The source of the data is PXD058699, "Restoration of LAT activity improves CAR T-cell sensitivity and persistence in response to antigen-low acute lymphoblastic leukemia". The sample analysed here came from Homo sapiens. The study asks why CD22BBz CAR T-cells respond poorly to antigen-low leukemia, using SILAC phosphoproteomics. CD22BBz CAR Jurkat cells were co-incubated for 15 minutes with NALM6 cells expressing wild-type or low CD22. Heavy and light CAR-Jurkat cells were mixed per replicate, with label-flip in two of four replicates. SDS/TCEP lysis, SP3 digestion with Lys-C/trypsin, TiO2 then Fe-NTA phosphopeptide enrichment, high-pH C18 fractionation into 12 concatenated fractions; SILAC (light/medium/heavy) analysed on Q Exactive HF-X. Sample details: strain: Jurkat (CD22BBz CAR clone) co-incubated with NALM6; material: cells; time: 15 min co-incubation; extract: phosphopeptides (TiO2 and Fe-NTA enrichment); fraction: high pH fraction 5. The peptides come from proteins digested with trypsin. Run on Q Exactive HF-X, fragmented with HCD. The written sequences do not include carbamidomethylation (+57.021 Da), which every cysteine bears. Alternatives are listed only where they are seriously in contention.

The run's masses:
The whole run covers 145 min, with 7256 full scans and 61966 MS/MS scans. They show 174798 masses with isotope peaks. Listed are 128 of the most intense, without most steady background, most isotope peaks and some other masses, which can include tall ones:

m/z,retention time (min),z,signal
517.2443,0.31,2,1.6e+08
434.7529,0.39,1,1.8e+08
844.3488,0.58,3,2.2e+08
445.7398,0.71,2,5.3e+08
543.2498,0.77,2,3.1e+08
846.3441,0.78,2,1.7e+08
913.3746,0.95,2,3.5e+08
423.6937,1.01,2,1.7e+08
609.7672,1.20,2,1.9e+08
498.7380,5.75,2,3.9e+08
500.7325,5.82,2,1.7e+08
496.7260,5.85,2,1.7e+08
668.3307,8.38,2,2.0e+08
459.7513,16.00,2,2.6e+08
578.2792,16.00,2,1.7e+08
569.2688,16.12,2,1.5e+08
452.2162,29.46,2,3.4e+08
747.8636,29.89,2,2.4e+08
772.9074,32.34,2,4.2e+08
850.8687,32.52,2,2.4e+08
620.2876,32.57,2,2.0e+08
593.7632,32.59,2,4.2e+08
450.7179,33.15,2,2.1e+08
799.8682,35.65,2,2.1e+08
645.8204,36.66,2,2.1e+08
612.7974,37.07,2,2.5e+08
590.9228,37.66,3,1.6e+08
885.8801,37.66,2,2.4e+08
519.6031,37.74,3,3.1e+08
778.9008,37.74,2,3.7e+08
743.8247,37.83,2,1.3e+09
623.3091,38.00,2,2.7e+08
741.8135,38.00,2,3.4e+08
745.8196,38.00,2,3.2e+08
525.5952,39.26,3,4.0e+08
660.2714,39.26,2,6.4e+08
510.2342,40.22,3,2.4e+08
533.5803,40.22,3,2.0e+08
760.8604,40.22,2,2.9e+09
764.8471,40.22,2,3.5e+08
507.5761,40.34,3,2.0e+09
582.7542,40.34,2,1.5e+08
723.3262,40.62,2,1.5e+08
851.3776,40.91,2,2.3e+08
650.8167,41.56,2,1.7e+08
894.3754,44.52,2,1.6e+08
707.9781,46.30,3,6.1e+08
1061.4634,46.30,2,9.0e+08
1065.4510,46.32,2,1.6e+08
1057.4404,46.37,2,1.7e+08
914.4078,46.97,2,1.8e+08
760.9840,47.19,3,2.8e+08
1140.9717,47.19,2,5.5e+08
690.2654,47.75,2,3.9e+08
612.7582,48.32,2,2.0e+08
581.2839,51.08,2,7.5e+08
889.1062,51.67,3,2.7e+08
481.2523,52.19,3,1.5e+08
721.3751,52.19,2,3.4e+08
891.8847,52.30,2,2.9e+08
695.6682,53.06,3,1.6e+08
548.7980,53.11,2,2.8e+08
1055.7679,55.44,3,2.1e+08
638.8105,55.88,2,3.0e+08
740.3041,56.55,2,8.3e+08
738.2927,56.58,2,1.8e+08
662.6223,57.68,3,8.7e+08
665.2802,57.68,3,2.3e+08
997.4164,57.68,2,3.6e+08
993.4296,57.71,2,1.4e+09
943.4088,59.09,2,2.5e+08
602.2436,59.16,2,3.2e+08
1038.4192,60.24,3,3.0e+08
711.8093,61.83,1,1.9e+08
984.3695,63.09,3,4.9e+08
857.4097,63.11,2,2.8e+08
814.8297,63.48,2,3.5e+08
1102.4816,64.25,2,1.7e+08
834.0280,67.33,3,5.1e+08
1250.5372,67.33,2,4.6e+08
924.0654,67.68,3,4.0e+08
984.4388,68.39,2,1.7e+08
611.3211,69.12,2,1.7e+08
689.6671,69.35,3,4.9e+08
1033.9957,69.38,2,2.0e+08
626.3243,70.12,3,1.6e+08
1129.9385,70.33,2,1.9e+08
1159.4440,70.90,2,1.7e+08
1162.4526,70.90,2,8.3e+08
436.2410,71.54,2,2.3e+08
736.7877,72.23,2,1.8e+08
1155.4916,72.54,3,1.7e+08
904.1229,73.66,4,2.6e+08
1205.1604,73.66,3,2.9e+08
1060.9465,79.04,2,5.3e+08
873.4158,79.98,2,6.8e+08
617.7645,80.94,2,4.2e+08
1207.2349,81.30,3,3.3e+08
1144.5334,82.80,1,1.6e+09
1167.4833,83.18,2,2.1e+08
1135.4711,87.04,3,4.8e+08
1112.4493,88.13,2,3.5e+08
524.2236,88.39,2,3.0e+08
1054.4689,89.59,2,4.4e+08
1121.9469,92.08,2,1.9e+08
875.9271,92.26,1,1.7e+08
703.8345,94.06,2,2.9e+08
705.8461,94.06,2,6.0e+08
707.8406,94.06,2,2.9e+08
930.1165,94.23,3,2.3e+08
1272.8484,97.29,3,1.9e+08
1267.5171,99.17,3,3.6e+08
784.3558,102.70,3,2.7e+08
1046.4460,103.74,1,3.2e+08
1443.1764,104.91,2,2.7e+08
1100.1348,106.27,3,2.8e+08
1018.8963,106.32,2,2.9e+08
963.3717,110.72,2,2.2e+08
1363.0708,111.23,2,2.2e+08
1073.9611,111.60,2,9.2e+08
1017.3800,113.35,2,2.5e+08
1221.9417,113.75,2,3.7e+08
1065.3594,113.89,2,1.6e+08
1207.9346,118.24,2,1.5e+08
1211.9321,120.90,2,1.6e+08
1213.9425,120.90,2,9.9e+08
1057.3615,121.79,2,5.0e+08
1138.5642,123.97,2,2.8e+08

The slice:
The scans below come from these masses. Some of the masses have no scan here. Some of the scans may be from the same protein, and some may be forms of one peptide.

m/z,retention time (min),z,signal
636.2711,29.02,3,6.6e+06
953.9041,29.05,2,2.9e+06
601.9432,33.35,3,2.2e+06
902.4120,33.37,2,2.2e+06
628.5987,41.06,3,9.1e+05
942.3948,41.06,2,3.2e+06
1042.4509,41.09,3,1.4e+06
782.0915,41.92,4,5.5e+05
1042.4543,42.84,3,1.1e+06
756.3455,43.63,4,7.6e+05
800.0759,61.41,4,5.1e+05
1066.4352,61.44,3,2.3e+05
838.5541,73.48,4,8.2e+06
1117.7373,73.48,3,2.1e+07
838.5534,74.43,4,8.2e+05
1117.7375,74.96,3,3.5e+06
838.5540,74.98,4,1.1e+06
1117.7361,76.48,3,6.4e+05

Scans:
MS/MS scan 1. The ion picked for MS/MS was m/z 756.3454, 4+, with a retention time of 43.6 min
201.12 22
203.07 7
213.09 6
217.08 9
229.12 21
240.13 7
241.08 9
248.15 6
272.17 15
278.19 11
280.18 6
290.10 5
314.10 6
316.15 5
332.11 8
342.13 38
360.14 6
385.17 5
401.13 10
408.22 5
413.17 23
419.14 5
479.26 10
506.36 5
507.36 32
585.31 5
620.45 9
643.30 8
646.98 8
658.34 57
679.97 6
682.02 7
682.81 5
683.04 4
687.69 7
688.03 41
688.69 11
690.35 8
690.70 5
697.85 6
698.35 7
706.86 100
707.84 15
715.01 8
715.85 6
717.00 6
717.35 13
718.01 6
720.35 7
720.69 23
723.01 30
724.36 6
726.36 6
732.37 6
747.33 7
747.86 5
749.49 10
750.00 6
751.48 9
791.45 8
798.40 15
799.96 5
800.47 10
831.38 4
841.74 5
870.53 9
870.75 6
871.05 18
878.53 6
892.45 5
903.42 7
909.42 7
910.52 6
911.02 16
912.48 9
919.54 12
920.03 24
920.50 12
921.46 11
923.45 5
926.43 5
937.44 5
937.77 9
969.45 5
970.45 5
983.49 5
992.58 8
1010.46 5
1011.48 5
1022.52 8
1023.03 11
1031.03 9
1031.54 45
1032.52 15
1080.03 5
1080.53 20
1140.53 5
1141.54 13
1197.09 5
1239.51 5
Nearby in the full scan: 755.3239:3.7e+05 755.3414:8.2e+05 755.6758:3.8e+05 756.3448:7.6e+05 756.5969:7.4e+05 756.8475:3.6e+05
Fragment matches: 1031.54: y(18)-H3PO4^2 | 507.36: y(4) | 720.69: y(18)^3 | 201.12: b(2) | 1080.53: y(18)^2 | 278.19: y(2) | 749.49: y(6) | 620.45: y(5) | 992.58: y(8) | 878.53: y(7) | 732.37: y(13)-H3PO4^2 | 316.15: b(3) | 1197.09: y(21)-H3PO4^2 | 385.17: b(4)-H2O
Matches: {"ISDSESEDPPR(+6.02)NQAS(+79.97)DSENEELPK(+4.03)PR(+6.02)": "medium", "ISDSESEDPPR(+6.02)NQASDS(+79.97)ENEELPK(+4.03)PR(+6.02)": "very low"}
Same sequence; the site is what is uncertain.
Protein: Protein IWS1 homolog (IWS1, Q96ST2)

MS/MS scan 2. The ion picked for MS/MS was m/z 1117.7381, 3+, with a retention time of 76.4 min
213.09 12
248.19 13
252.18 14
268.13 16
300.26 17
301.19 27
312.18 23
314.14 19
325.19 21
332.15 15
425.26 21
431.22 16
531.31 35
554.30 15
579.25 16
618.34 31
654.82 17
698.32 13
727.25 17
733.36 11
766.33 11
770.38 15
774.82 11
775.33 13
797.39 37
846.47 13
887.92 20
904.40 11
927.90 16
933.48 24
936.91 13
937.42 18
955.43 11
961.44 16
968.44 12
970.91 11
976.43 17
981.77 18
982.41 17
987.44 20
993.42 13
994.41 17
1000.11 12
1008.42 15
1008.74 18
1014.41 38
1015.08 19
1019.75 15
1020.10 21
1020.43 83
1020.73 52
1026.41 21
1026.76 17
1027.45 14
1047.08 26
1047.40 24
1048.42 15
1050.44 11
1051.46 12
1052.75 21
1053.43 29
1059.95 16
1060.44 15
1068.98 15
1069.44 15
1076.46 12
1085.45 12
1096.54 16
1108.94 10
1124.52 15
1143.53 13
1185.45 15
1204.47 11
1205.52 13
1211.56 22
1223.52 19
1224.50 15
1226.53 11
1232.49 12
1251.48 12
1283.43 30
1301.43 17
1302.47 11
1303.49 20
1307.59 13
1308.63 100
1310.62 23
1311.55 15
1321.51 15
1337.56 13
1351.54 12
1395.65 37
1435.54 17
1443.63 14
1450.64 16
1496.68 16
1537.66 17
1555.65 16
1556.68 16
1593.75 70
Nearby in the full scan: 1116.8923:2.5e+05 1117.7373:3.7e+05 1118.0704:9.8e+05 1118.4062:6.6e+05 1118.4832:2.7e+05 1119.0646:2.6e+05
Fragment matches: 1283.43: b(11)-H3PO4 | 312.18: y(2) | 425.26: y(3) | 314.14: b(3)-H2O | 937.42: y(16)-H3PO4^2 M+1 | 1435.54: y(12)-H3PO4 | 727.25: b(6) | 431.22: b(4) | 554.30: y(4) | 1321.51: y(11)-H3PO4 | 770.38: y(6) | 1048.42: y(8)-H2O | 332.15: b(3) | 936.91: y(16)-H3PO4^2 | 775.33: y(13)-H3PO4^2 M+1 | 968.44: y(8)-H3PO4 | 774.82: y(13)-H3PO4^2
Matches: {"GHHVT(+79.97)DS(+79.97)ENDEPLNLNAS(+79.97)DS(+79.97)ESEELHR": "medium"}
Protein: Protein IWS1 homolog (IWS1, Q96ST2), if the peptide is right

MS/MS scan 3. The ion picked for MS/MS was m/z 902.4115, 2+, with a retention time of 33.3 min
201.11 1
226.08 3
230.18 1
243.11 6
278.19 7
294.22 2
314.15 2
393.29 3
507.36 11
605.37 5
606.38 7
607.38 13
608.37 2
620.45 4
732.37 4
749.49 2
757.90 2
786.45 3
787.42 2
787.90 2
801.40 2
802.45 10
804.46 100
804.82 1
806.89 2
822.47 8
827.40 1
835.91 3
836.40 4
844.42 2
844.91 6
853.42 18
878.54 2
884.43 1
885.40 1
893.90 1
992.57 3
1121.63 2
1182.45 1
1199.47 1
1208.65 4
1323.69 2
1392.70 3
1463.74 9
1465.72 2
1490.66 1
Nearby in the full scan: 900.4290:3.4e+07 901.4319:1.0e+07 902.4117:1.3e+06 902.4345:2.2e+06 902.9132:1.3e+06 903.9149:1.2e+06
Fragment matches: 853.42: p-H3PO4^2 | 507.36: y(4) | 1463.74: y(13)-H3PO4 | 278.19: y(2) | 243.11: b(2) | 1208.65: y(10) | 620.45: y(5) | 732.37: y(13)-H3PO4^2 | 992.57: y(8) | 1392.70: y(12)-H3PO4 | 226.08: b(2)-NH3 | 749.49: y(6) | 314.15: b(3) | 1323.69: y(11) | 878.54: y(7) | 893.90: p-NH3^2 | 1199.47: b(11)-H3PO4
Matches: {"NQAS(+79.97)DSENEELPK(+4.03)PR(+6.02)": "high"}
Protein: Protein IWS1 homolog (IWS1, Q96ST2)

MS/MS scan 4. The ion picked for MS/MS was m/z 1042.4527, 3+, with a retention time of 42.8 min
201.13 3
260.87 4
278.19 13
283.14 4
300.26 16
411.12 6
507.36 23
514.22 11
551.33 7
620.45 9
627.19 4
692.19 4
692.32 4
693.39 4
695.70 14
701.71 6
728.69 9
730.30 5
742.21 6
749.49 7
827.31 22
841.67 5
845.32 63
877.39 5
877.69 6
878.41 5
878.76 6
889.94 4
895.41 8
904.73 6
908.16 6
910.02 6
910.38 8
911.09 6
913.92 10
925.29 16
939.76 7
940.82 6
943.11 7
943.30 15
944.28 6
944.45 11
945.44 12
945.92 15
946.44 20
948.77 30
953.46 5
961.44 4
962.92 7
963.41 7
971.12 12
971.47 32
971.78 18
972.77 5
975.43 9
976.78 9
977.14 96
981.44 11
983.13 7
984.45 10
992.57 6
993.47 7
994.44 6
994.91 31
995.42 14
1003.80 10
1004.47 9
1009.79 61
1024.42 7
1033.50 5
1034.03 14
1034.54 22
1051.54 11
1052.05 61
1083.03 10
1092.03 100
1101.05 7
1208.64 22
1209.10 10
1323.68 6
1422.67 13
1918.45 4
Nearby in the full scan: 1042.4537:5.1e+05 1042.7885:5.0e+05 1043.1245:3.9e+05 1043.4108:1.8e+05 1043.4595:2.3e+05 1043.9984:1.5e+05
Fragment matches: 1092.03: y(18)^2 | 845.32: b(8)-H3PO4 | 1009.79: p-H3PO4^3 | 507.36: y(4) | 1208.64: y(10) | 925.29: b(8)-H2O | 943.30: b(8) | 278.19: y(2) | 514.22: b(5)-H3PO4 | 1083.03: y(18)-H2O^2 | 913.92: y(15)^2 | 620.45: y(5) | 910.38: b(16)-H3PO4^2 | 749.49: y(6) | 1323.68: y(11) | 992.57: y(8) | 730.30: b(7)-H3PO4 | 693.39: PPR(+6.02)HQA internal | 201.13: b(2)
Matches: {"ISDS(+79.97)ESEDPPR(+6.02)HQAS(+79.97)DSENEELPK(+4.03)PR(+6.02)": "very low", "IS(+79.97)DSESEDPPR(+6.02)HQAS(+79.97)DSENEELPK(+4.03)PR(+6.02)": "very low", "ISDSES(+79.97)EDPPR(+6.02)HQAS(+79.97)DSENEELPK(+4.03)PR(+6.02)": "very low"}
Same sequence; the site is what is uncertain.
Protein: Protein IWS1 homolog (IWS1, Q96ST2)

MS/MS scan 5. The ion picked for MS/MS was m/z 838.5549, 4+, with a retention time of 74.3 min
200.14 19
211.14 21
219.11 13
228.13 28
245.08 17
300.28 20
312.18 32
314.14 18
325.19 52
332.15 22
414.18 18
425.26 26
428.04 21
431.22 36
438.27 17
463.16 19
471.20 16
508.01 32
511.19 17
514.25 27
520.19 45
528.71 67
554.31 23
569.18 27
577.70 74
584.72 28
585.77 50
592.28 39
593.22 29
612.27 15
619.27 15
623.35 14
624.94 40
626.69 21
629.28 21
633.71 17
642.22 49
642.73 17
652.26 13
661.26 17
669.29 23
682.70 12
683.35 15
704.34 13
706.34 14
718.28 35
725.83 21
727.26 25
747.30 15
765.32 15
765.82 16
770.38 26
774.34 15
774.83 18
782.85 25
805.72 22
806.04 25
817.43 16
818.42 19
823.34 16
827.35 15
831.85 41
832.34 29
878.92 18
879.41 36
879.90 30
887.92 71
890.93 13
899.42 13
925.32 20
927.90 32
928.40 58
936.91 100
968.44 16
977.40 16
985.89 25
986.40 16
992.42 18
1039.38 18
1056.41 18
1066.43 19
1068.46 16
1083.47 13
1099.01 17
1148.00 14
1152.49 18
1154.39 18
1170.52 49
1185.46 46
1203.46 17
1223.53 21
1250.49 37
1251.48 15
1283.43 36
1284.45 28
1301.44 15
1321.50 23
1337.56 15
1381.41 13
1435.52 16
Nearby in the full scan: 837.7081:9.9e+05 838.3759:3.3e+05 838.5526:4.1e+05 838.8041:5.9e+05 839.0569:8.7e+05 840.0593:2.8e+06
Fragment matches: 936.91: y(16)-H3PO4^2 | 577.70: b(10)-H3PO4^2 | 325.19: PLN internal | 642.22: b(11)-H3PO4^2 | 520.19: b(9)-H3PO4^2 | 831.85: y(14)-H3PO4^2 | 431.22: b(4) | 1283.43: b(11)-H3PO4 | 718.28: y(12)-H3PO4^2 | 312.18: y(2) | 569.18: b(9)^2 | 514.25: b(5)-H3PO4 | 770.38: y(6) | 425.26: y(3) | 985.89: y(16)^2 | 727.26: b(6) | 554.31: y(4) | 1321.50: y(11)-H3PO4 | 332.15: b(3) | 629.28: b(6)-H3PO4 | 626.69: b(10)^2 | 925.32: b(8)-H3PO4 | 463.16: b(8)-H3PO4^2 | 1066.43: y(8) | 1039.38: b(9)-H3PO4 | 314.14: b(3)-H2O | 774.83: y(13)-H3PO4^2 | 1154.39: b(10)-H3PO4 | 438.27: PLNL internal | 661.26: y(11)-H3PO4^2 | 968.44: y(8)-H3PO4 | 1435.52: y(12)-H3PO4 | 977.40: y(16)-NH3^2 | 747.30: b(13)-H3PO4^2 | 683.35: y(5) | 623.35: PLNLNA internal | 899.42: y(7) | 1083.47: y(9)-H3PO4 | 1381.41: b(11) | 682.70: b(11)-NH3^2
Matches: {"GHHVT(+79.97)DS(+79.97)ENDEPLNLNAS(+79.97)DS(+79.97)ESEELHR": "fairly high"}
Protein: Protein IWS1 homolog (IWS1, Q96ST2)

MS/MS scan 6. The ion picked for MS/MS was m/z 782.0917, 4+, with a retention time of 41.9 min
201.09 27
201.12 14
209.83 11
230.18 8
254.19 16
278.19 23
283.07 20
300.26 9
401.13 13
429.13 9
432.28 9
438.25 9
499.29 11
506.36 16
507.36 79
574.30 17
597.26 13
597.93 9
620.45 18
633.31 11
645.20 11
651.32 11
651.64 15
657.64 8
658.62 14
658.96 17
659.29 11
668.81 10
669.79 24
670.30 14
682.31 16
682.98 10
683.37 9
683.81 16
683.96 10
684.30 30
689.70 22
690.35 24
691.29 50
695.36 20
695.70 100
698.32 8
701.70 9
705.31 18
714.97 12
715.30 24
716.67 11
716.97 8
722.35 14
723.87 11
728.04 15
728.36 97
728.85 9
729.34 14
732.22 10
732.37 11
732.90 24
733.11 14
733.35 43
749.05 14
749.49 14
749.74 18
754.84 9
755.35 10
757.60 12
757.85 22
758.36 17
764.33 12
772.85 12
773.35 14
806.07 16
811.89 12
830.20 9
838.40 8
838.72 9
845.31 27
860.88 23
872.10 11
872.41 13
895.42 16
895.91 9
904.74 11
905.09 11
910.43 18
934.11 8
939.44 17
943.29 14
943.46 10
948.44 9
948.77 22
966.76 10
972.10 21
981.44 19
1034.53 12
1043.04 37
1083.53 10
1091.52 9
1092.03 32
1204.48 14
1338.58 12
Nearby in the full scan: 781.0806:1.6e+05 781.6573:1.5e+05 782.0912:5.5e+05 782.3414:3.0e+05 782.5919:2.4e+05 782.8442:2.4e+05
Fragment matches: 728.36: y(18)^3 | 507.36: y(4) | 1043.04: y(18)-H3PO4^2 | 1092.03: y(18)^2 | 845.31: b(8)-H3PO4 | 278.19: y(2) | 757.85: p-H3PO4^4 M+1 | 620.45: y(5) | 254.19: y(4)^2 | 201.12: b(2) | 773.35: y(13)-NH3^2 M+1 | 943.29: b(8) | 1204.48: b(21)-H3PO4^2 | 749.49: y(6) | 1338.58: b(12)-H3PO4 | 757.60: p-H3PO4^4 | 772.85: y(13)-NH3^2 | 499.29: R(+6.02)HQA internal | 732.37: y(13)-H3PO4^2 | 1083.53: y(18)-NH3^2 | 838.72: y(21)^3
Matches: {"ISDS(+79.97)ESEDPPR(+6.02)HQAS(+79.97)DSENEELPK(+4.03)PR(+6.02)": "very low", "ISDSES(+79.97)EDPPR(+6.02)HQAS(+79.97)DSENEELPK(+4.03)PR(+6.02)": "very low", "ISDS(+79.97)ESEDPPR(+6.02)HQASDS(+79.97)ENEELPK(+4.03)PR(+6.02)": "very low", "ISDSES(+79.97)EDPPR(+6.02)HQASDS(+79.97)ENEELPK(+4.03)PR(+6.02)": "very low"}
Same sequence; the site is what is uncertain.
Protein: Protein IWS1 homolog (IWS1, Q96ST2)

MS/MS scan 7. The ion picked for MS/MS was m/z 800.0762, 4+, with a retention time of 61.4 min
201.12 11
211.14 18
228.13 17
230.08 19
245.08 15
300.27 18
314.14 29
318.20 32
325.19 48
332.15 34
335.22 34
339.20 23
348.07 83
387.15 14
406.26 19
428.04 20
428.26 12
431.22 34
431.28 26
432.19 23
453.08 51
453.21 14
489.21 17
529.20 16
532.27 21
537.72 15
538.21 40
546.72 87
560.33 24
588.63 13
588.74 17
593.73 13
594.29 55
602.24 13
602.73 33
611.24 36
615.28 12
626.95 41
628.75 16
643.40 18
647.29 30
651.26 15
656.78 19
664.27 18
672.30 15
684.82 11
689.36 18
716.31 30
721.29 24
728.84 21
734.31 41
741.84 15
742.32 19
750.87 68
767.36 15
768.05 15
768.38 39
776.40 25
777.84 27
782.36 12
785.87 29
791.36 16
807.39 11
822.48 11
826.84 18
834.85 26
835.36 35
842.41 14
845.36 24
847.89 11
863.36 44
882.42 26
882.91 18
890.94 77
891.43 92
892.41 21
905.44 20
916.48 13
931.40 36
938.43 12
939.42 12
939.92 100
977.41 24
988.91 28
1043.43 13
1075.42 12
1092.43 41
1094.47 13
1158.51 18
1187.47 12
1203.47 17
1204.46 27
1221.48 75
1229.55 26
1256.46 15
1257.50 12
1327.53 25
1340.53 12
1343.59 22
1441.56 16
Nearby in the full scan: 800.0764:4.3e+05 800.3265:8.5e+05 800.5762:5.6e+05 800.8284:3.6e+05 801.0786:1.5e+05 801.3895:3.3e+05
Fragment matches: 939.92: y(16)-H3PO4^2 | 546.72: b(10)^2 | 1221.48: b(11) | 325.19: PLN internal | 863.36: b(8) | 734.31: b(7) | 1092.43: b(10) | 538.21: b(10)-NH3^2 | 611.24: b(11)^2 | 835.36: y(14)-H3PO4^2 M+1 | 431.22: b(4) | 332.15: b(3) | 602.73: b(11)-NH3^2 | 318.20: y(2) | 716.31: b(13)^2 | 647.29: b(6) | 314.14: b(3)-H2O | 988.91: y(16)^2 | 1204.46: b(11)-NH3 | 777.84: y(13)-H3PO4^2 | 834.85: y(14)-H3PO4^2 | 431.28: y(3) | 776.40: y(6) | 1327.53: y(11)-H3PO4 | 721.29: y(12)-H3PO4^2 | 845.36: b(8)-H2O | 977.41: b(9) | 560.33: y(4) | 432.19: b(8)^2 | 532.27: b(5) | 905.44: y(7) | 230.08: ND internal | 689.36: y(5) | 211.14: PL internal | 664.27: y(11)-H3PO4^2 | 228.13: LN internal | 489.21: b(9)^2 | 1203.47: b(11)-H2O | 628.75: y(10)-H3PO4^2 | 1441.56: y(12)-H3PO4 | 651.26: b(12)-NH3^2 | 537.72: b(10)-H2O^2 | 245.08: DE internal | 602.24: b(11)-H2O^2 | 1075.42: b(10)-NH3 | 1187.47: y(9) | 615.28: b(17)^3 | 201.12: VT internal
Matches: {"GHHVTDSENDEPLNLNAS(+79.97)DS(+79.97)ESEELHR(+6.02)": "fairly high"}
Protein: Protein IWS1 homolog (IWS1, Q96ST2)

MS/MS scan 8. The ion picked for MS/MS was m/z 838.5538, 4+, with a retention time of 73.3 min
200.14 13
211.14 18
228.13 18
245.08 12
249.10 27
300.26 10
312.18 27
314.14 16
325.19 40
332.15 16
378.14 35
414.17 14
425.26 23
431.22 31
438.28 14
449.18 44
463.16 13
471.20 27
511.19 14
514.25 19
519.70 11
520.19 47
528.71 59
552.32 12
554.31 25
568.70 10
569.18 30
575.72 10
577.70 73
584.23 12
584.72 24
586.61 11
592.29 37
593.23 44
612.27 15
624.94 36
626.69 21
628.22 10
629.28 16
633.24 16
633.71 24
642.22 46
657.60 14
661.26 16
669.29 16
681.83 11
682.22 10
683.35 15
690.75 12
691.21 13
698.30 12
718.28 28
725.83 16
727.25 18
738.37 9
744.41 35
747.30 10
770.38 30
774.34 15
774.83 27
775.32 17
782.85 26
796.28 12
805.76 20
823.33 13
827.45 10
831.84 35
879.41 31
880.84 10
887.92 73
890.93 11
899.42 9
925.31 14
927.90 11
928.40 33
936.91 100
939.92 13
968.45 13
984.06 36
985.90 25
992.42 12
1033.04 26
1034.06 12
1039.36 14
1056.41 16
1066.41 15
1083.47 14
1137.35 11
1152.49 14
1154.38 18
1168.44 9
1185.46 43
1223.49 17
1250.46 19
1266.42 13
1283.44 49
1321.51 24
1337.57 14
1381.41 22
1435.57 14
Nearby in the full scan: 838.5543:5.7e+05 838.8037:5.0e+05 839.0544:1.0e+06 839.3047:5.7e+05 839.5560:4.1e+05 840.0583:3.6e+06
Same precursor as scan 5. Recurring here: scan 5's y(2), y(3), y(4), y(5), y(6), y(7), y(8) and y(16)^2.
Fragment matches: 936.91: y(16)-H3PO4^2 | 577.70: b(10)-H3PO4^2 | 1283.44: b(11)-H3PO4 | 642.22: b(11)-H3PO4^2 | 325.19: PLN internal | 831.84: y(14)-H3PO4^2 | 431.22: b(4) | 770.38: y(6) | 718.28: y(12)-H3PO4^2 | 774.83: y(13)-H3PO4^2 | 312.18: y(2) | 554.31: y(4) | 985.90: y(16)^2 | 1321.51: y(11)-H3PO4 | 425.26: y(3) | 1381.41: b(11) | 626.69: b(10)^2 | 514.25: b(5)-H3PO4 | 1250.46: y(10)-H3PO4 | 211.14: PL internal | 1154.38: b(10)-H3PO4 | 228.13: LN internal | 727.25: b(6) | 661.26: y(11)-H3PO4^2 | 314.14: b(3)-H2O | 629.28: b(6)-H3PO4 | 332.15: b(3) | 683.35: y(5) | 1066.41: y(8) | 1435.57: y(12)-H3PO4 | 1039.36: b(9)-H3PO4 | 1083.47: y(9)-H3PO4 | 657.60: y(16)^3 | 968.45: y(8)-H3PO4 | 200.14: LN-CO internal | 691.21: b(11)^2 | 463.16: b(8)-H3PO4^2 | 245.08: DE internal | 552.32: PLNLN internal | 796.28: b(13)^2 | 690.75: b(12)-H3PO4^2 | 1137.35: b(9) | 747.30: b(13)-H3PO4^2 | 899.42: y(7)
Matches: {"GHHVT(+79.97)DS(+79.97)ENDEPLNLNAS(+79.97)DS(+79.97)ESEELHR": "fairly high"}
Protein: Protein IWS1 homolog (IWS1, Q96ST2)

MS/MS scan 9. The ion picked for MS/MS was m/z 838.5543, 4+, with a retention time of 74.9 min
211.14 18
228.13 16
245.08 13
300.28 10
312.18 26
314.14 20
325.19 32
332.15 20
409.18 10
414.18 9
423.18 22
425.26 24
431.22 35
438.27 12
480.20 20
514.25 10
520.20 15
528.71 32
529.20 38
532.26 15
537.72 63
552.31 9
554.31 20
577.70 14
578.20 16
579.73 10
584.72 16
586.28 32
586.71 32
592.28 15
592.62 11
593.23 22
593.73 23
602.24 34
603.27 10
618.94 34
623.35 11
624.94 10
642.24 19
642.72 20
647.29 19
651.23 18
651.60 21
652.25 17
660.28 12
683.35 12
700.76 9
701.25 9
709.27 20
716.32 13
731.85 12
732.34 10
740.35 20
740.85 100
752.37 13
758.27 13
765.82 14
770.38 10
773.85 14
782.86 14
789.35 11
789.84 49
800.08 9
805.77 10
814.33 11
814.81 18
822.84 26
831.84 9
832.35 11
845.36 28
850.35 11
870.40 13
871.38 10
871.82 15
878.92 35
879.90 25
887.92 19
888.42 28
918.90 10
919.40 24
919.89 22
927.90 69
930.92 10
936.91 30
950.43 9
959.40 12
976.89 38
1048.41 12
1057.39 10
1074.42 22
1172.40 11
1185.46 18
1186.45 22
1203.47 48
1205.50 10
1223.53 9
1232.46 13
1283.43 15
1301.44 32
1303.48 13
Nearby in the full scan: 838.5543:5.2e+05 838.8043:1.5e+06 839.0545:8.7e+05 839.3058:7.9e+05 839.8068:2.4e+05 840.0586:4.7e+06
The same precursor as scan 8, but 2 min later. A modification may sit on another residue here, which would move the fragments between the two sites. The peaks in common include that scan's b(3), b(4), y(2), y(3), y(4) and y(5).
Fragment matches: 537.72: b(10)-H3PO4^2 | 1203.47: b(11)-H3PO4 | 976.89: y(16)-H3PO4^2 | 431.22: b(4) | 602.24: b(11)-H3PO4^2 | 325.19: PLN internal | 586.71: b(10)^2 | 1301.44: b(11) | 845.36: b(8)-H3PO4 | 312.18: y(2) | 425.26: y(3) | 423.18: b(8)-H3PO4^2 | 1074.42: b(10)-H3PO4 | 332.15: b(3) | 314.14: b(3)-H2O | 554.31: y(4) | 480.20: b(9)-H3PO4^2 | 642.72: b(11)-NH3^2 | 647.29: b(6) | 651.23: b(11)^2 | 814.81: y(13)-H3PO4^2 | 578.20: b(10)-NH3^2 | 871.82: y(14)-H3PO4^2 | 1283.43: b(11)-H2O | 532.26: b(5) | 577.70: b(10)-H2O^2 | 752.37: y(6)-H3PO4 | 758.27: y(12)-H3PO4^2 | 716.32: b(7)-H3PO4 | 959.40: b(9)-H3PO4 | 683.35: y(5) | 1048.41: y(8)-H3PO4 | 438.27: PLNL internal | 850.35: y(6) | 832.35: y(6)-H2O | 1172.40: b(10) | 623.35: PLNLNA internal | 1057.39: b(9) | 514.25: b(5)-H2O | 701.25: y(11)-H3PO4^2 | 552.31: PLNLN internal
Matches: {"GHHVTDS(+79.97)ENDEPLNLNAS(+79.97)DS(+79.97)ES(+79.97)EELHR": "fairly high"}
Protein: Protein IWS1 homolog (IWS1, Q96ST2)

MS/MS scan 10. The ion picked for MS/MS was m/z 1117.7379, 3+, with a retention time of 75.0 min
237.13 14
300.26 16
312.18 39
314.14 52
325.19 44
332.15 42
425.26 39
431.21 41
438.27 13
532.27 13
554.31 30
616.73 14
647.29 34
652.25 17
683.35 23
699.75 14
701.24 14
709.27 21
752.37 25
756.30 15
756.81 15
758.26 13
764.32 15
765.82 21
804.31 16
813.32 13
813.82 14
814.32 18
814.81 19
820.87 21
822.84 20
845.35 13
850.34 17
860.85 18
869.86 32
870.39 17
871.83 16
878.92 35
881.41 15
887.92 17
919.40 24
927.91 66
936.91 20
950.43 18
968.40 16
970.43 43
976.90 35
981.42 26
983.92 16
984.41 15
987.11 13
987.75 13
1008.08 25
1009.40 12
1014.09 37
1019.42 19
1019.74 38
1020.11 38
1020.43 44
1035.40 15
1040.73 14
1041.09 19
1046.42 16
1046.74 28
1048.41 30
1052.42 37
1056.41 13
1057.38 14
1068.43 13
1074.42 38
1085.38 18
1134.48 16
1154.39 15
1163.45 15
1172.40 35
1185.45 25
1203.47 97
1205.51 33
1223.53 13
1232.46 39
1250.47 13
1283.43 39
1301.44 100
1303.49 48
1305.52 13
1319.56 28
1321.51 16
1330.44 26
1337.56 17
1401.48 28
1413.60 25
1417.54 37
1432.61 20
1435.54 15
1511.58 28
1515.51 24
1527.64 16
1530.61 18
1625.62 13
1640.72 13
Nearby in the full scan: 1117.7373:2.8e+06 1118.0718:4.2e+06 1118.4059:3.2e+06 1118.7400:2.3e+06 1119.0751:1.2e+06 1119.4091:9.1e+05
The same neutral mass as scan 5, at another charge. A modification may sit on another residue here, which would move the fragments between the two sites. Recurring here: that scan's b(3), b(4), y(2), y(3), y(4) and y(5).
Fragment matches: 1301.44: b(11) | 1203.47: b(11)-H3PO4 | 314.14: b(3)-H2O | 325.19: PLN internal | 332.15: b(3) | 431.21: b(4) | 1283.43: b(11)-H2O | 312.18: y(2) | 425.26: y(3) | 1074.42: b(10)-H3PO4 | 1172.40: b(10) | 976.90: y(16)-H3PO4^2 | 647.29: b(6) | 869.86: b(15)^2 | 1048.41: y(8)-H3PO4 | 554.31: y(4) | 1401.48: y(11)-H3PO4 | 1511.58: b(13) | 1330.44: y(10)-H3PO4 | 752.37: y(6)-H3PO4 | 1413.60: b(13)-H3PO4 | 1515.51: y(12)-H3PO4 | 683.35: y(5) | 820.87: b(15)-H3PO4^2 | 814.81: y(13)-H3PO4^2 | 814.32: b(14)^2 M+2 | 860.85: b(15)-H2O^2 | 850.34: y(6) | 804.31: b(14)-H2O^2 | 871.83: y(14)-H3PO4^2 | 1527.64: b(14)-H3PO4 | 756.81: b(13)^2 M+1 | 764.32: b(14)-H3PO4^2 | 1154.39: b(10)-H2O | 756.30: b(13)^2 | 1163.45: y(9)-H3PO4 | 881.41: y(7)-H3PO4 | 1057.38: b(9) | 237.13: HV internal | 813.82: b(14)^2 M+1 | 701.24: y(11)-H3PO4^2 | 699.75: b(12)^2 | 1640.72: b(15)-H3PO4 | 532.27: b(5) | 758.26: y(12)-H3PO4^2 | 813.32: b(14)^2 | 845.35: b(8)-H3PO4 | 1625.62: b(14) | 438.27: PLNL internal
Matches: {"GHHVTDS(+79.97)ENDEPLNLNAS(+79.97)DS(+79.97)ES(+79.97)EELHR": "fairly high"}
Protein: Protein IWS1 homolog (IWS1, Q96ST2)

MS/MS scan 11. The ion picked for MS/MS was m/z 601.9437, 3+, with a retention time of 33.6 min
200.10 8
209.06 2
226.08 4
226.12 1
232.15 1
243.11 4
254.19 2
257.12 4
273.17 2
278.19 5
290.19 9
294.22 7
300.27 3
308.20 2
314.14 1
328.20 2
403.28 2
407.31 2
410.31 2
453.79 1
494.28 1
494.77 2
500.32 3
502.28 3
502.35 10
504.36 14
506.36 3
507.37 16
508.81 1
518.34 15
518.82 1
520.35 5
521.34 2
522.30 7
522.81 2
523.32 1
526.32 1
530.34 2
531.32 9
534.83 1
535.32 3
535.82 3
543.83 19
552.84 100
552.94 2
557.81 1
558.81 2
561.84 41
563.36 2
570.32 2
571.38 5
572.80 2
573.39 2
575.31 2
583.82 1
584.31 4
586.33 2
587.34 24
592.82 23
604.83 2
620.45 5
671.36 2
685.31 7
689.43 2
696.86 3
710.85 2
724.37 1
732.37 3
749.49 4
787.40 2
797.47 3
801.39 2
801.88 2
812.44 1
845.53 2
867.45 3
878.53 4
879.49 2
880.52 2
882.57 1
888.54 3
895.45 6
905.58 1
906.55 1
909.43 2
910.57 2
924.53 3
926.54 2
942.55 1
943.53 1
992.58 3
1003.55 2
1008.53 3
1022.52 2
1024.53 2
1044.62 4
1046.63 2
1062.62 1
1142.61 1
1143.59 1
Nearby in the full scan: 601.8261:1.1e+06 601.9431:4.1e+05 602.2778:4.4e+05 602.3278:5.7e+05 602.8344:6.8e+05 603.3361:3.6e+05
Same neutral mass as scan 3, at another charge and at about the same time. Shared peaks include scan 3's b(2), b(3), y(2), y(4), y(5), y(6), y(7) and y(8).
Fragment matches: 507.37: y(4) | 278.19: y(2) | 620.45: y(5) | 243.11: b(2) | 749.49: y(6) | 226.08: b(2)-NH3 | 878.53: y(7) | 732.37: y(13)-H3PO4^2 | 696.86: y(12)-H3PO4^2 | 992.58: y(8) | 254.19: y(4)^2 | 604.83: y(10)^2 | 410.31: y(3) | 314.14: b(3)
Matches: {"NQAS(+79.97)DSENEELPK(+4.03)PR(+6.02)": "fairly high"}
Protein: Protein IWS1 homolog (IWS1, Q96ST2)

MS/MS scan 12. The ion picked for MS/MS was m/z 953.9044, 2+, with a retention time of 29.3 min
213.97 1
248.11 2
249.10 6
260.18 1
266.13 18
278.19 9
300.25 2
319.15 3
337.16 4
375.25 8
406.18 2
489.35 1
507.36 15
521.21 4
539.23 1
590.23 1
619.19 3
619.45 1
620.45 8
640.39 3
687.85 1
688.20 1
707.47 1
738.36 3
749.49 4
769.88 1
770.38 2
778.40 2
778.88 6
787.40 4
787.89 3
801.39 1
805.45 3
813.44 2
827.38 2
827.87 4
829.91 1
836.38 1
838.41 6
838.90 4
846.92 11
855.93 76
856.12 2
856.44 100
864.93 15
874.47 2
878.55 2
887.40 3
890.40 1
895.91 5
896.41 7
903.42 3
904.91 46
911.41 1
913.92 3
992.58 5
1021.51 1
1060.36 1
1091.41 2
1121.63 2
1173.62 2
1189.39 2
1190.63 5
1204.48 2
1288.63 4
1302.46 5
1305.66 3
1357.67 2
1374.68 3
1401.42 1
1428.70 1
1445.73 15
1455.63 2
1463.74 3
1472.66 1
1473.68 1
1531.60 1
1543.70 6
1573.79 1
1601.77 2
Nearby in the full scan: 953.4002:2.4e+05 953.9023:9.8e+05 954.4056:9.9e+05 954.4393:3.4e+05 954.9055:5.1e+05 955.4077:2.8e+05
Fragment matches: 904.91: p-H3PO4^2 | 266.13: b(2) | 507.36: y(4) | 278.19: y(2) | 620.45: y(5) | 249.10: b(2)-NH3 | 1543.70: y(13)-H3PO4 | 992.58: y(8) | 1302.46: b(11)-H3PO4 | 521.21: b(5)-H3PO4 | 749.49: y(6) | 1288.63: y(10) | 337.16: b(3) | 619.19: b(5) | 319.15: b(3)-H2O | 1305.66: y(11)-H3PO4 | 406.18: b(4)-H3PO4 | 1189.39: b(10)-H3PO4 | 1121.63: y(9) | 248.11: b(2)-H2O | 1473.68: y(12)-H3PO4 M+1 | 836.38: y(14)-H3PO4^2 | 489.35: y(4)-H2O | 1472.66: y(12)-H3PO4 | 688.20: b(6)-H3PO4 | 260.18: y(2)-H2O
Matches: {"HQAS(+79.97)DS(+79.97)ENEELPK(+4.03)PR(+6.02)": "high"}
Protein: Protein IWS1 homolog (IWS1, Q96ST2)

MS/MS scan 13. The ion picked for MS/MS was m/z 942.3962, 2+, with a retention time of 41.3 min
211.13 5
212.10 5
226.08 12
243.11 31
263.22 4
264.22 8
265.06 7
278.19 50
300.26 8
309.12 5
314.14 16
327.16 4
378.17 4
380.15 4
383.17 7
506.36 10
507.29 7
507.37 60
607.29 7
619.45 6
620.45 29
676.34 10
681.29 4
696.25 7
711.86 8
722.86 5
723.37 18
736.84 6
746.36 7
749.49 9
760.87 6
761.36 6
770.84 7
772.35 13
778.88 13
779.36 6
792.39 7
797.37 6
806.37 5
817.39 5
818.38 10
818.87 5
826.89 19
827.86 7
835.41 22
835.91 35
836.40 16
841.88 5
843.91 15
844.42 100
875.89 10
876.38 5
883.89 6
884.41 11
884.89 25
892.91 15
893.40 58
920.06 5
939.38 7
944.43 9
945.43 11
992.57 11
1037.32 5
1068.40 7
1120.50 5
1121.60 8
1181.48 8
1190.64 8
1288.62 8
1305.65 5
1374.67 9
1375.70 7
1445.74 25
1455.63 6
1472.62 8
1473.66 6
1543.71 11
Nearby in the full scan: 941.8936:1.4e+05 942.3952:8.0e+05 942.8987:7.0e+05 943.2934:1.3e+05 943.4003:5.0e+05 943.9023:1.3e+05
Against scan 11, this peptide measures about 79.97 Da heavier. Recurring here: that scan's b(2), b(3), y(2), y(4), y(5), y(6) and y(8).
Fragment matches: 507.37: y(4) | 893.40: p-H3PO4^2 | 278.19: y(2) | 243.11: b(2) | 620.45: y(5) | 836.40: y(14)-H3PO4^2 | 314.14: b(3) | 772.35: y(13)-H3PO4^2 | 226.08: b(2)-NH3 | 1543.71: y(13)-H3PO4 | 992.57: y(8) | 749.49: y(6) | 1190.64: y(10)-H3PO4 | 1288.62: y(10) | 1121.60: y(9) | 383.17: b(4)-H3PO4 | 736.84: y(12)-H3PO4^2 | 1305.65: y(11)-H3PO4 | 876.38: y(14)-H2O^2 | 1037.32: b(9)-H3PO4
Matches: {"NQAS(+79.97)DS(+79.97)ENEELPK(+4.03)PR(+6.02)": "high"}
Protein: Protein IWS1 homolog (IWS1, Q96ST2)

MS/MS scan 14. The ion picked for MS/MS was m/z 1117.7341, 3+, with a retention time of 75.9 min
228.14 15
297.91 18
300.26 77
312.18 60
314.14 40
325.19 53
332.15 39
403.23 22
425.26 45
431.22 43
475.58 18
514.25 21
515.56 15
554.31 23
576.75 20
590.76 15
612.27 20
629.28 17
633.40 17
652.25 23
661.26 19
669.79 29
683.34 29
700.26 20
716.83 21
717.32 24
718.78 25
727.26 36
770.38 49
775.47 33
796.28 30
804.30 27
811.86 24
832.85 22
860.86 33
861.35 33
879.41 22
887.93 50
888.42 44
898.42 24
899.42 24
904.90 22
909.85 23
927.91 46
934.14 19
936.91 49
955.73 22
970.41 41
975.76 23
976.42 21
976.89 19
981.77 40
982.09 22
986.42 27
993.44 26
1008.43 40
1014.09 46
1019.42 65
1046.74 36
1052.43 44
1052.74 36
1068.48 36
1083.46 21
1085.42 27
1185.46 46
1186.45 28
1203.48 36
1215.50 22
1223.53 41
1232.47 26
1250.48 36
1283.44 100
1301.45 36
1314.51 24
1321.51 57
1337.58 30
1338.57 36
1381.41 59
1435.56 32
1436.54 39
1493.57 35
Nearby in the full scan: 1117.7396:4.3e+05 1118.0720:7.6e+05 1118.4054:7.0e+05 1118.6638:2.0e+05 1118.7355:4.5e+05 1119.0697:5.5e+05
The same neutral mass as scan 8, in a different charge state, but 3 min later. Shared peaks include that scan's b(11), b(13)^2, y(2), y(3), y(4), y(5), y(6) and y(7).
Fragment matches: 1283.44: b(11)-H3PO4 | 312.18: y(2) | 1381.41: b(11) | 1321.51: y(11)-H3PO4 | 325.19: PLN internal | 936.91: y(16)-H3PO4^2 | 770.38: y(6) | 425.26: y(3) | 431.22: b(4) | 314.14: b(3)-H2O | 332.15: b(3) | 727.26: b(6) | 1250.48: y(10)-H3PO4 | 1493.57: b(13)-H3PO4 | 860.86: b(15)-H3PO4^2 | 1435.56: y(12)-H3PO4 | 796.28: b(13)^2 | 683.34: y(5) | 804.30: b(14)-H3PO4^2 | 899.42: y(7) | 554.31: y(4) | 1083.46: y(9)-H3PO4 | 514.25: b(5)-H3PO4 | 976.89: y(16)-H2O^2 | 661.26: y(11)-H3PO4^2 | 629.28: b(6)-H3PO4
Matches: {"GHHVT(+79.97)DS(+79.97)ENDEPLNLNAS(+79.97)DS(+79.97)ESEELHR": "fairly high"}
Protein: Protein IWS1 homolog (IWS1, Q96ST2)

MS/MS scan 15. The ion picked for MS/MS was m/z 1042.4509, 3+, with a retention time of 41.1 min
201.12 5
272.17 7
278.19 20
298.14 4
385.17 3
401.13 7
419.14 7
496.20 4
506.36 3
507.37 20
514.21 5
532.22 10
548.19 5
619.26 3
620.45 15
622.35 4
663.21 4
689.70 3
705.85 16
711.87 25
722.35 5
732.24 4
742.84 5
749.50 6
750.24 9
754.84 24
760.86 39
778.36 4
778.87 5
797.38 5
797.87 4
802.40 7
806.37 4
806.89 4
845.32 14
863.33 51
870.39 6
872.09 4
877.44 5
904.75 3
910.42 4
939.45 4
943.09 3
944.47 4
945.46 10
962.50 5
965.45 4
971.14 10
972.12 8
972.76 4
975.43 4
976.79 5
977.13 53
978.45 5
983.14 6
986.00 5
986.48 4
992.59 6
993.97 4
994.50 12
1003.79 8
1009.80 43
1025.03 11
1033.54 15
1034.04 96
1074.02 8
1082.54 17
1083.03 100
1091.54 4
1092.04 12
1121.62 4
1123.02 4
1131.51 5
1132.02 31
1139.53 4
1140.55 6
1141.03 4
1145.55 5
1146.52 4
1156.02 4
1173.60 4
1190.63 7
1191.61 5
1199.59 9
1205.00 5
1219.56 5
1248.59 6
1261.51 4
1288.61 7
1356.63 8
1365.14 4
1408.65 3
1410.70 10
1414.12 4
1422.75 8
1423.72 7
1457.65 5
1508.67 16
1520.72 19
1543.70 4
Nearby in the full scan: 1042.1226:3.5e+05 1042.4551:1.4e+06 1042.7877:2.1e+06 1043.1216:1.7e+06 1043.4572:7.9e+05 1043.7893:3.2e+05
Compared with scan 12, this peptide measures about 1218.54 Da heavier. Shared peaks include that scan's y(2), y(4), y(5), y(6), y(9) and y(10).
Fragment matches: 1083.03: y(18)-H3PO4^2 | 863.33: b(8) | 1009.80: p-H3PO4^3 | 1132.02: y(18)^2 | 507.37: y(4) | 278.19: y(2) | 620.45: y(5) | 845.32: b(8)-H2O | 532.22: b(5) | 1356.63: b(12) | 419.14: SDSE internal | 1288.61: y(10) | 749.50: y(6) | 1140.55: y(19)-H3PO4^2 | 1248.59: y(21)-H3PO4^2 | 201.12: b(2) | 514.21: b(5)-H2O | 1457.65: y(25)-H3PO4^2 | 1219.56: b(11) | 742.84: b(13)^2 | 298.14: b(3)-H2O | 1123.02: y(18)-H2O^2 | 1121.62: y(9) | 778.36: b(14)^2 | 1414.12: y(24)-H3PO4^2 | 1543.70: y(13)-H3PO4 | 622.35: PPR(+6.02)HQ internal | 385.17: b(4)-H2O | 619.26: b(6)
Matches: {"ISDSESEDPPR(+6.02)HQAS(+79.97)DS(+79.97)ENEELPK(+4.03)PR(+6.02)": "high"}
Protein: Protein IWS1 homolog (IWS1, Q96ST2)

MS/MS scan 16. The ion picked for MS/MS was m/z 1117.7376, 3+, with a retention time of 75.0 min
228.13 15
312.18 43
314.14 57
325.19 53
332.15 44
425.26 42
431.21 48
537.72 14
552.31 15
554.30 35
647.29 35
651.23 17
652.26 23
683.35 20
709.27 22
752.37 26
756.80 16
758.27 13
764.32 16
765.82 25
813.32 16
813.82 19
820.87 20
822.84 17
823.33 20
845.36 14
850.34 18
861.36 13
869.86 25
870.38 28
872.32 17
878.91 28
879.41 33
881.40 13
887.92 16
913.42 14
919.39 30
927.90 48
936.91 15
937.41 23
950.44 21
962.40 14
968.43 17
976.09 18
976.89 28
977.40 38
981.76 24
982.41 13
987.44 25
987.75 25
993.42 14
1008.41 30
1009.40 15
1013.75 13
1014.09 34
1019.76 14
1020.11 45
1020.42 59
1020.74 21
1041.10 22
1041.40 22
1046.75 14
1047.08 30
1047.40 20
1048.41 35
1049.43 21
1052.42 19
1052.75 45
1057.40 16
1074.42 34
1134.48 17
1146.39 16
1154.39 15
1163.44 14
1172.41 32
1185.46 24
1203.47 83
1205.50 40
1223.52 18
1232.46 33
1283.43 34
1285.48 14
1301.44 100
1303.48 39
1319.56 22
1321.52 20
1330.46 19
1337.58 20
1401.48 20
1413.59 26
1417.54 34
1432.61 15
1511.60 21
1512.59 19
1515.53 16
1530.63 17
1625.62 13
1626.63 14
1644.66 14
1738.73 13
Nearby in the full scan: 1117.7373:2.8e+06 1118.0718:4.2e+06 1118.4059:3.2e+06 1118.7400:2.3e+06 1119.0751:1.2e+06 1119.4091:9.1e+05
Same neutral mass as scan 5, at another charge. A modification may sit on another residue here, which would move the fragments between the two sites. Recurring here: that scan's b(3), b(4), y(2), y(3), y(4) and y(5).
Fragment matches: 1301.44: b(11) | 1203.47: b(11)-H3PO4 | 314.14: b(3)-H2O | 325.19: PLN internal | 431.21: b(4) | 332.15: b(3) | 312.18: y(2) | 425.26: y(3) | 977.40: y(16)-H3PO4^2 M+1 | 554.30: y(4) | 1048.41: y(8)-H3PO4 | 647.29: b(6) | 1283.43: b(11)-H2O | 1074.42: b(10)-H3PO4 | 1172.41: b(10) | 976.89: y(16)-H3PO4^2 | 752.37: y(6)-H3PO4 | 1413.59: b(13)-H3PO4 | 869.86: b(15)^2 | 1041.40: y(17)-H3PO4^2 | 1511.60: b(13) | 1401.48: y(11)-H3PO4 | 820.87: b(15)-H3PO4^2 | 683.35: y(5) | 813.82: b(14)^2 M+1 | 1330.46: y(10)-H3PO4 | 850.34: y(6) | 651.23: b(11)^2 | 764.32: b(14)-H3PO4^2 | 813.32: b(14)^2 | 1515.53: y(12)-H3PO4 | 1146.39: y(8) | 228.13: LN internal | 552.31: PLNLN internal | 1154.39: b(10)-H2O | 845.36: b(8)-H3PO4 | 1163.44: y(9)-H3PO4 | 1626.63: b(14) M+1 | 913.42: b(17)-H3PO4^2 | 962.40: b(17)^2 | 537.72: b(10)-H3PO4^2 | 758.27: y(12)-H3PO4^2 | 881.40: y(7)-H3PO4 | 1738.73: b(15) | 1625.62: b(14)
Matches: {"GHHVTDS(+79.97)ENDEPLNLNAS(+79.97)DS(+79.97)ES(+79.97)EELHR": "fairly high"}
Protein: Protein IWS1 homolog (IWS1, Q96ST2)

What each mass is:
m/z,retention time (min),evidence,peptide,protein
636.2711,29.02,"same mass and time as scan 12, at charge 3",HQAS(+79.97)DS(+79.97)ENEELPK(+4.03)PR(+6.02),IWS1
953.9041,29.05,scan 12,HQAS(+79.97)DS(+79.97)ENEELPK(+4.03)PR(+6.02),IWS1
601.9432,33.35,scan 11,NQAS(+79.97)DSENEELPK(+4.03)PR(+6.02),IWS1
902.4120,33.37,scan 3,NQAS(+79.97)DSENEELPK(+4.03)PR(+6.02),IWS1
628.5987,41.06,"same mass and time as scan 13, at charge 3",NQAS(+79.97)DS(+79.97)ENEELPK(+4.03)PR(+6.02),IWS1
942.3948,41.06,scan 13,NQAS(+79.97)DS(+79.97)ENEELPK(+4.03)PR(+6.02),IWS1
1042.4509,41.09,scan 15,ISDSESEDPPR(+6.02)HQAS(+79.97)DS(+79.97)ENEELPK(+4.03)PR(+6.02),IWS1
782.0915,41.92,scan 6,ISDS(+79.97)ESEDPPR(+6.02)HQAS(+79.97)DSENEELPK(+4.03)PR(+6.02) (site uncertain),IWS1
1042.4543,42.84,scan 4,ISDS(+79.97)ESEDPPR(+6.02)HQAS(+79.97)DSENEELPK(+4.03)PR(+6.02) (site uncertain),IWS1
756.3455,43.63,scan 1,ISDSESEDPPR(+6.02)NQAS(+79.97)DSENEELPK(+4.03)PR(+6.02) (site uncertain),IWS1
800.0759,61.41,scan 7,GHHVTDSENDEPLNLNAS(+79.97)DS(+79.97)ESEELHR(+6.02),IWS1
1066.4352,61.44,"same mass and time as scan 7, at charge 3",GHHVTDSENDEPLNLNAS(+79.97)DS(+79.97)ESEELHR(+6.02),IWS1
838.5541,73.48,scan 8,GHHVT(+79.97)DS(+79.97)ENDEPLNLNAS(+79.97)DS(+79.97)ESEELHR,IWS1
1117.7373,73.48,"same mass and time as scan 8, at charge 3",GHHVT(+79.97)DS(+79.97)ENDEPLNLNAS(+79.97)DS(+79.97)ESEELHR,IWS1
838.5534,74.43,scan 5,GHHVT(+79.97)DS(+79.97)ENDEPLNLNAS(+79.97)DS(+79.97)ESEELHR,IWS1
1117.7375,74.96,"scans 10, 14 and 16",GHHVTDS(+79.97)ENDEPLNLNAS(+79.97)DS(+79.97)ES(+79.97)EELHR,IWS1
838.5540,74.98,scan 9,GHHVTDS(+79.97)ENDEPLNLNAS(+79.97)DS(+79.97)ES(+79.97)EELHR,IWS1
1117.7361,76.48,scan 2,GHHVT(+79.97)DS(+79.97)ENDEPLNLNAS(+79.97)DS(+79.97)ESEELHR (uncertain),"IWS1, if the peptide is right"

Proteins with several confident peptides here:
- Scans 1, 3, 4, 5, 6, 7, 8, 9, 10, 11, 12, 13, 14, 15 and 16: 5 peptides of Protein IWS1 homolog (IWS1, Q96ST2). These scans cover residues 63-89 and 232-298 of its 819 residues. Scan 2 may belong here too.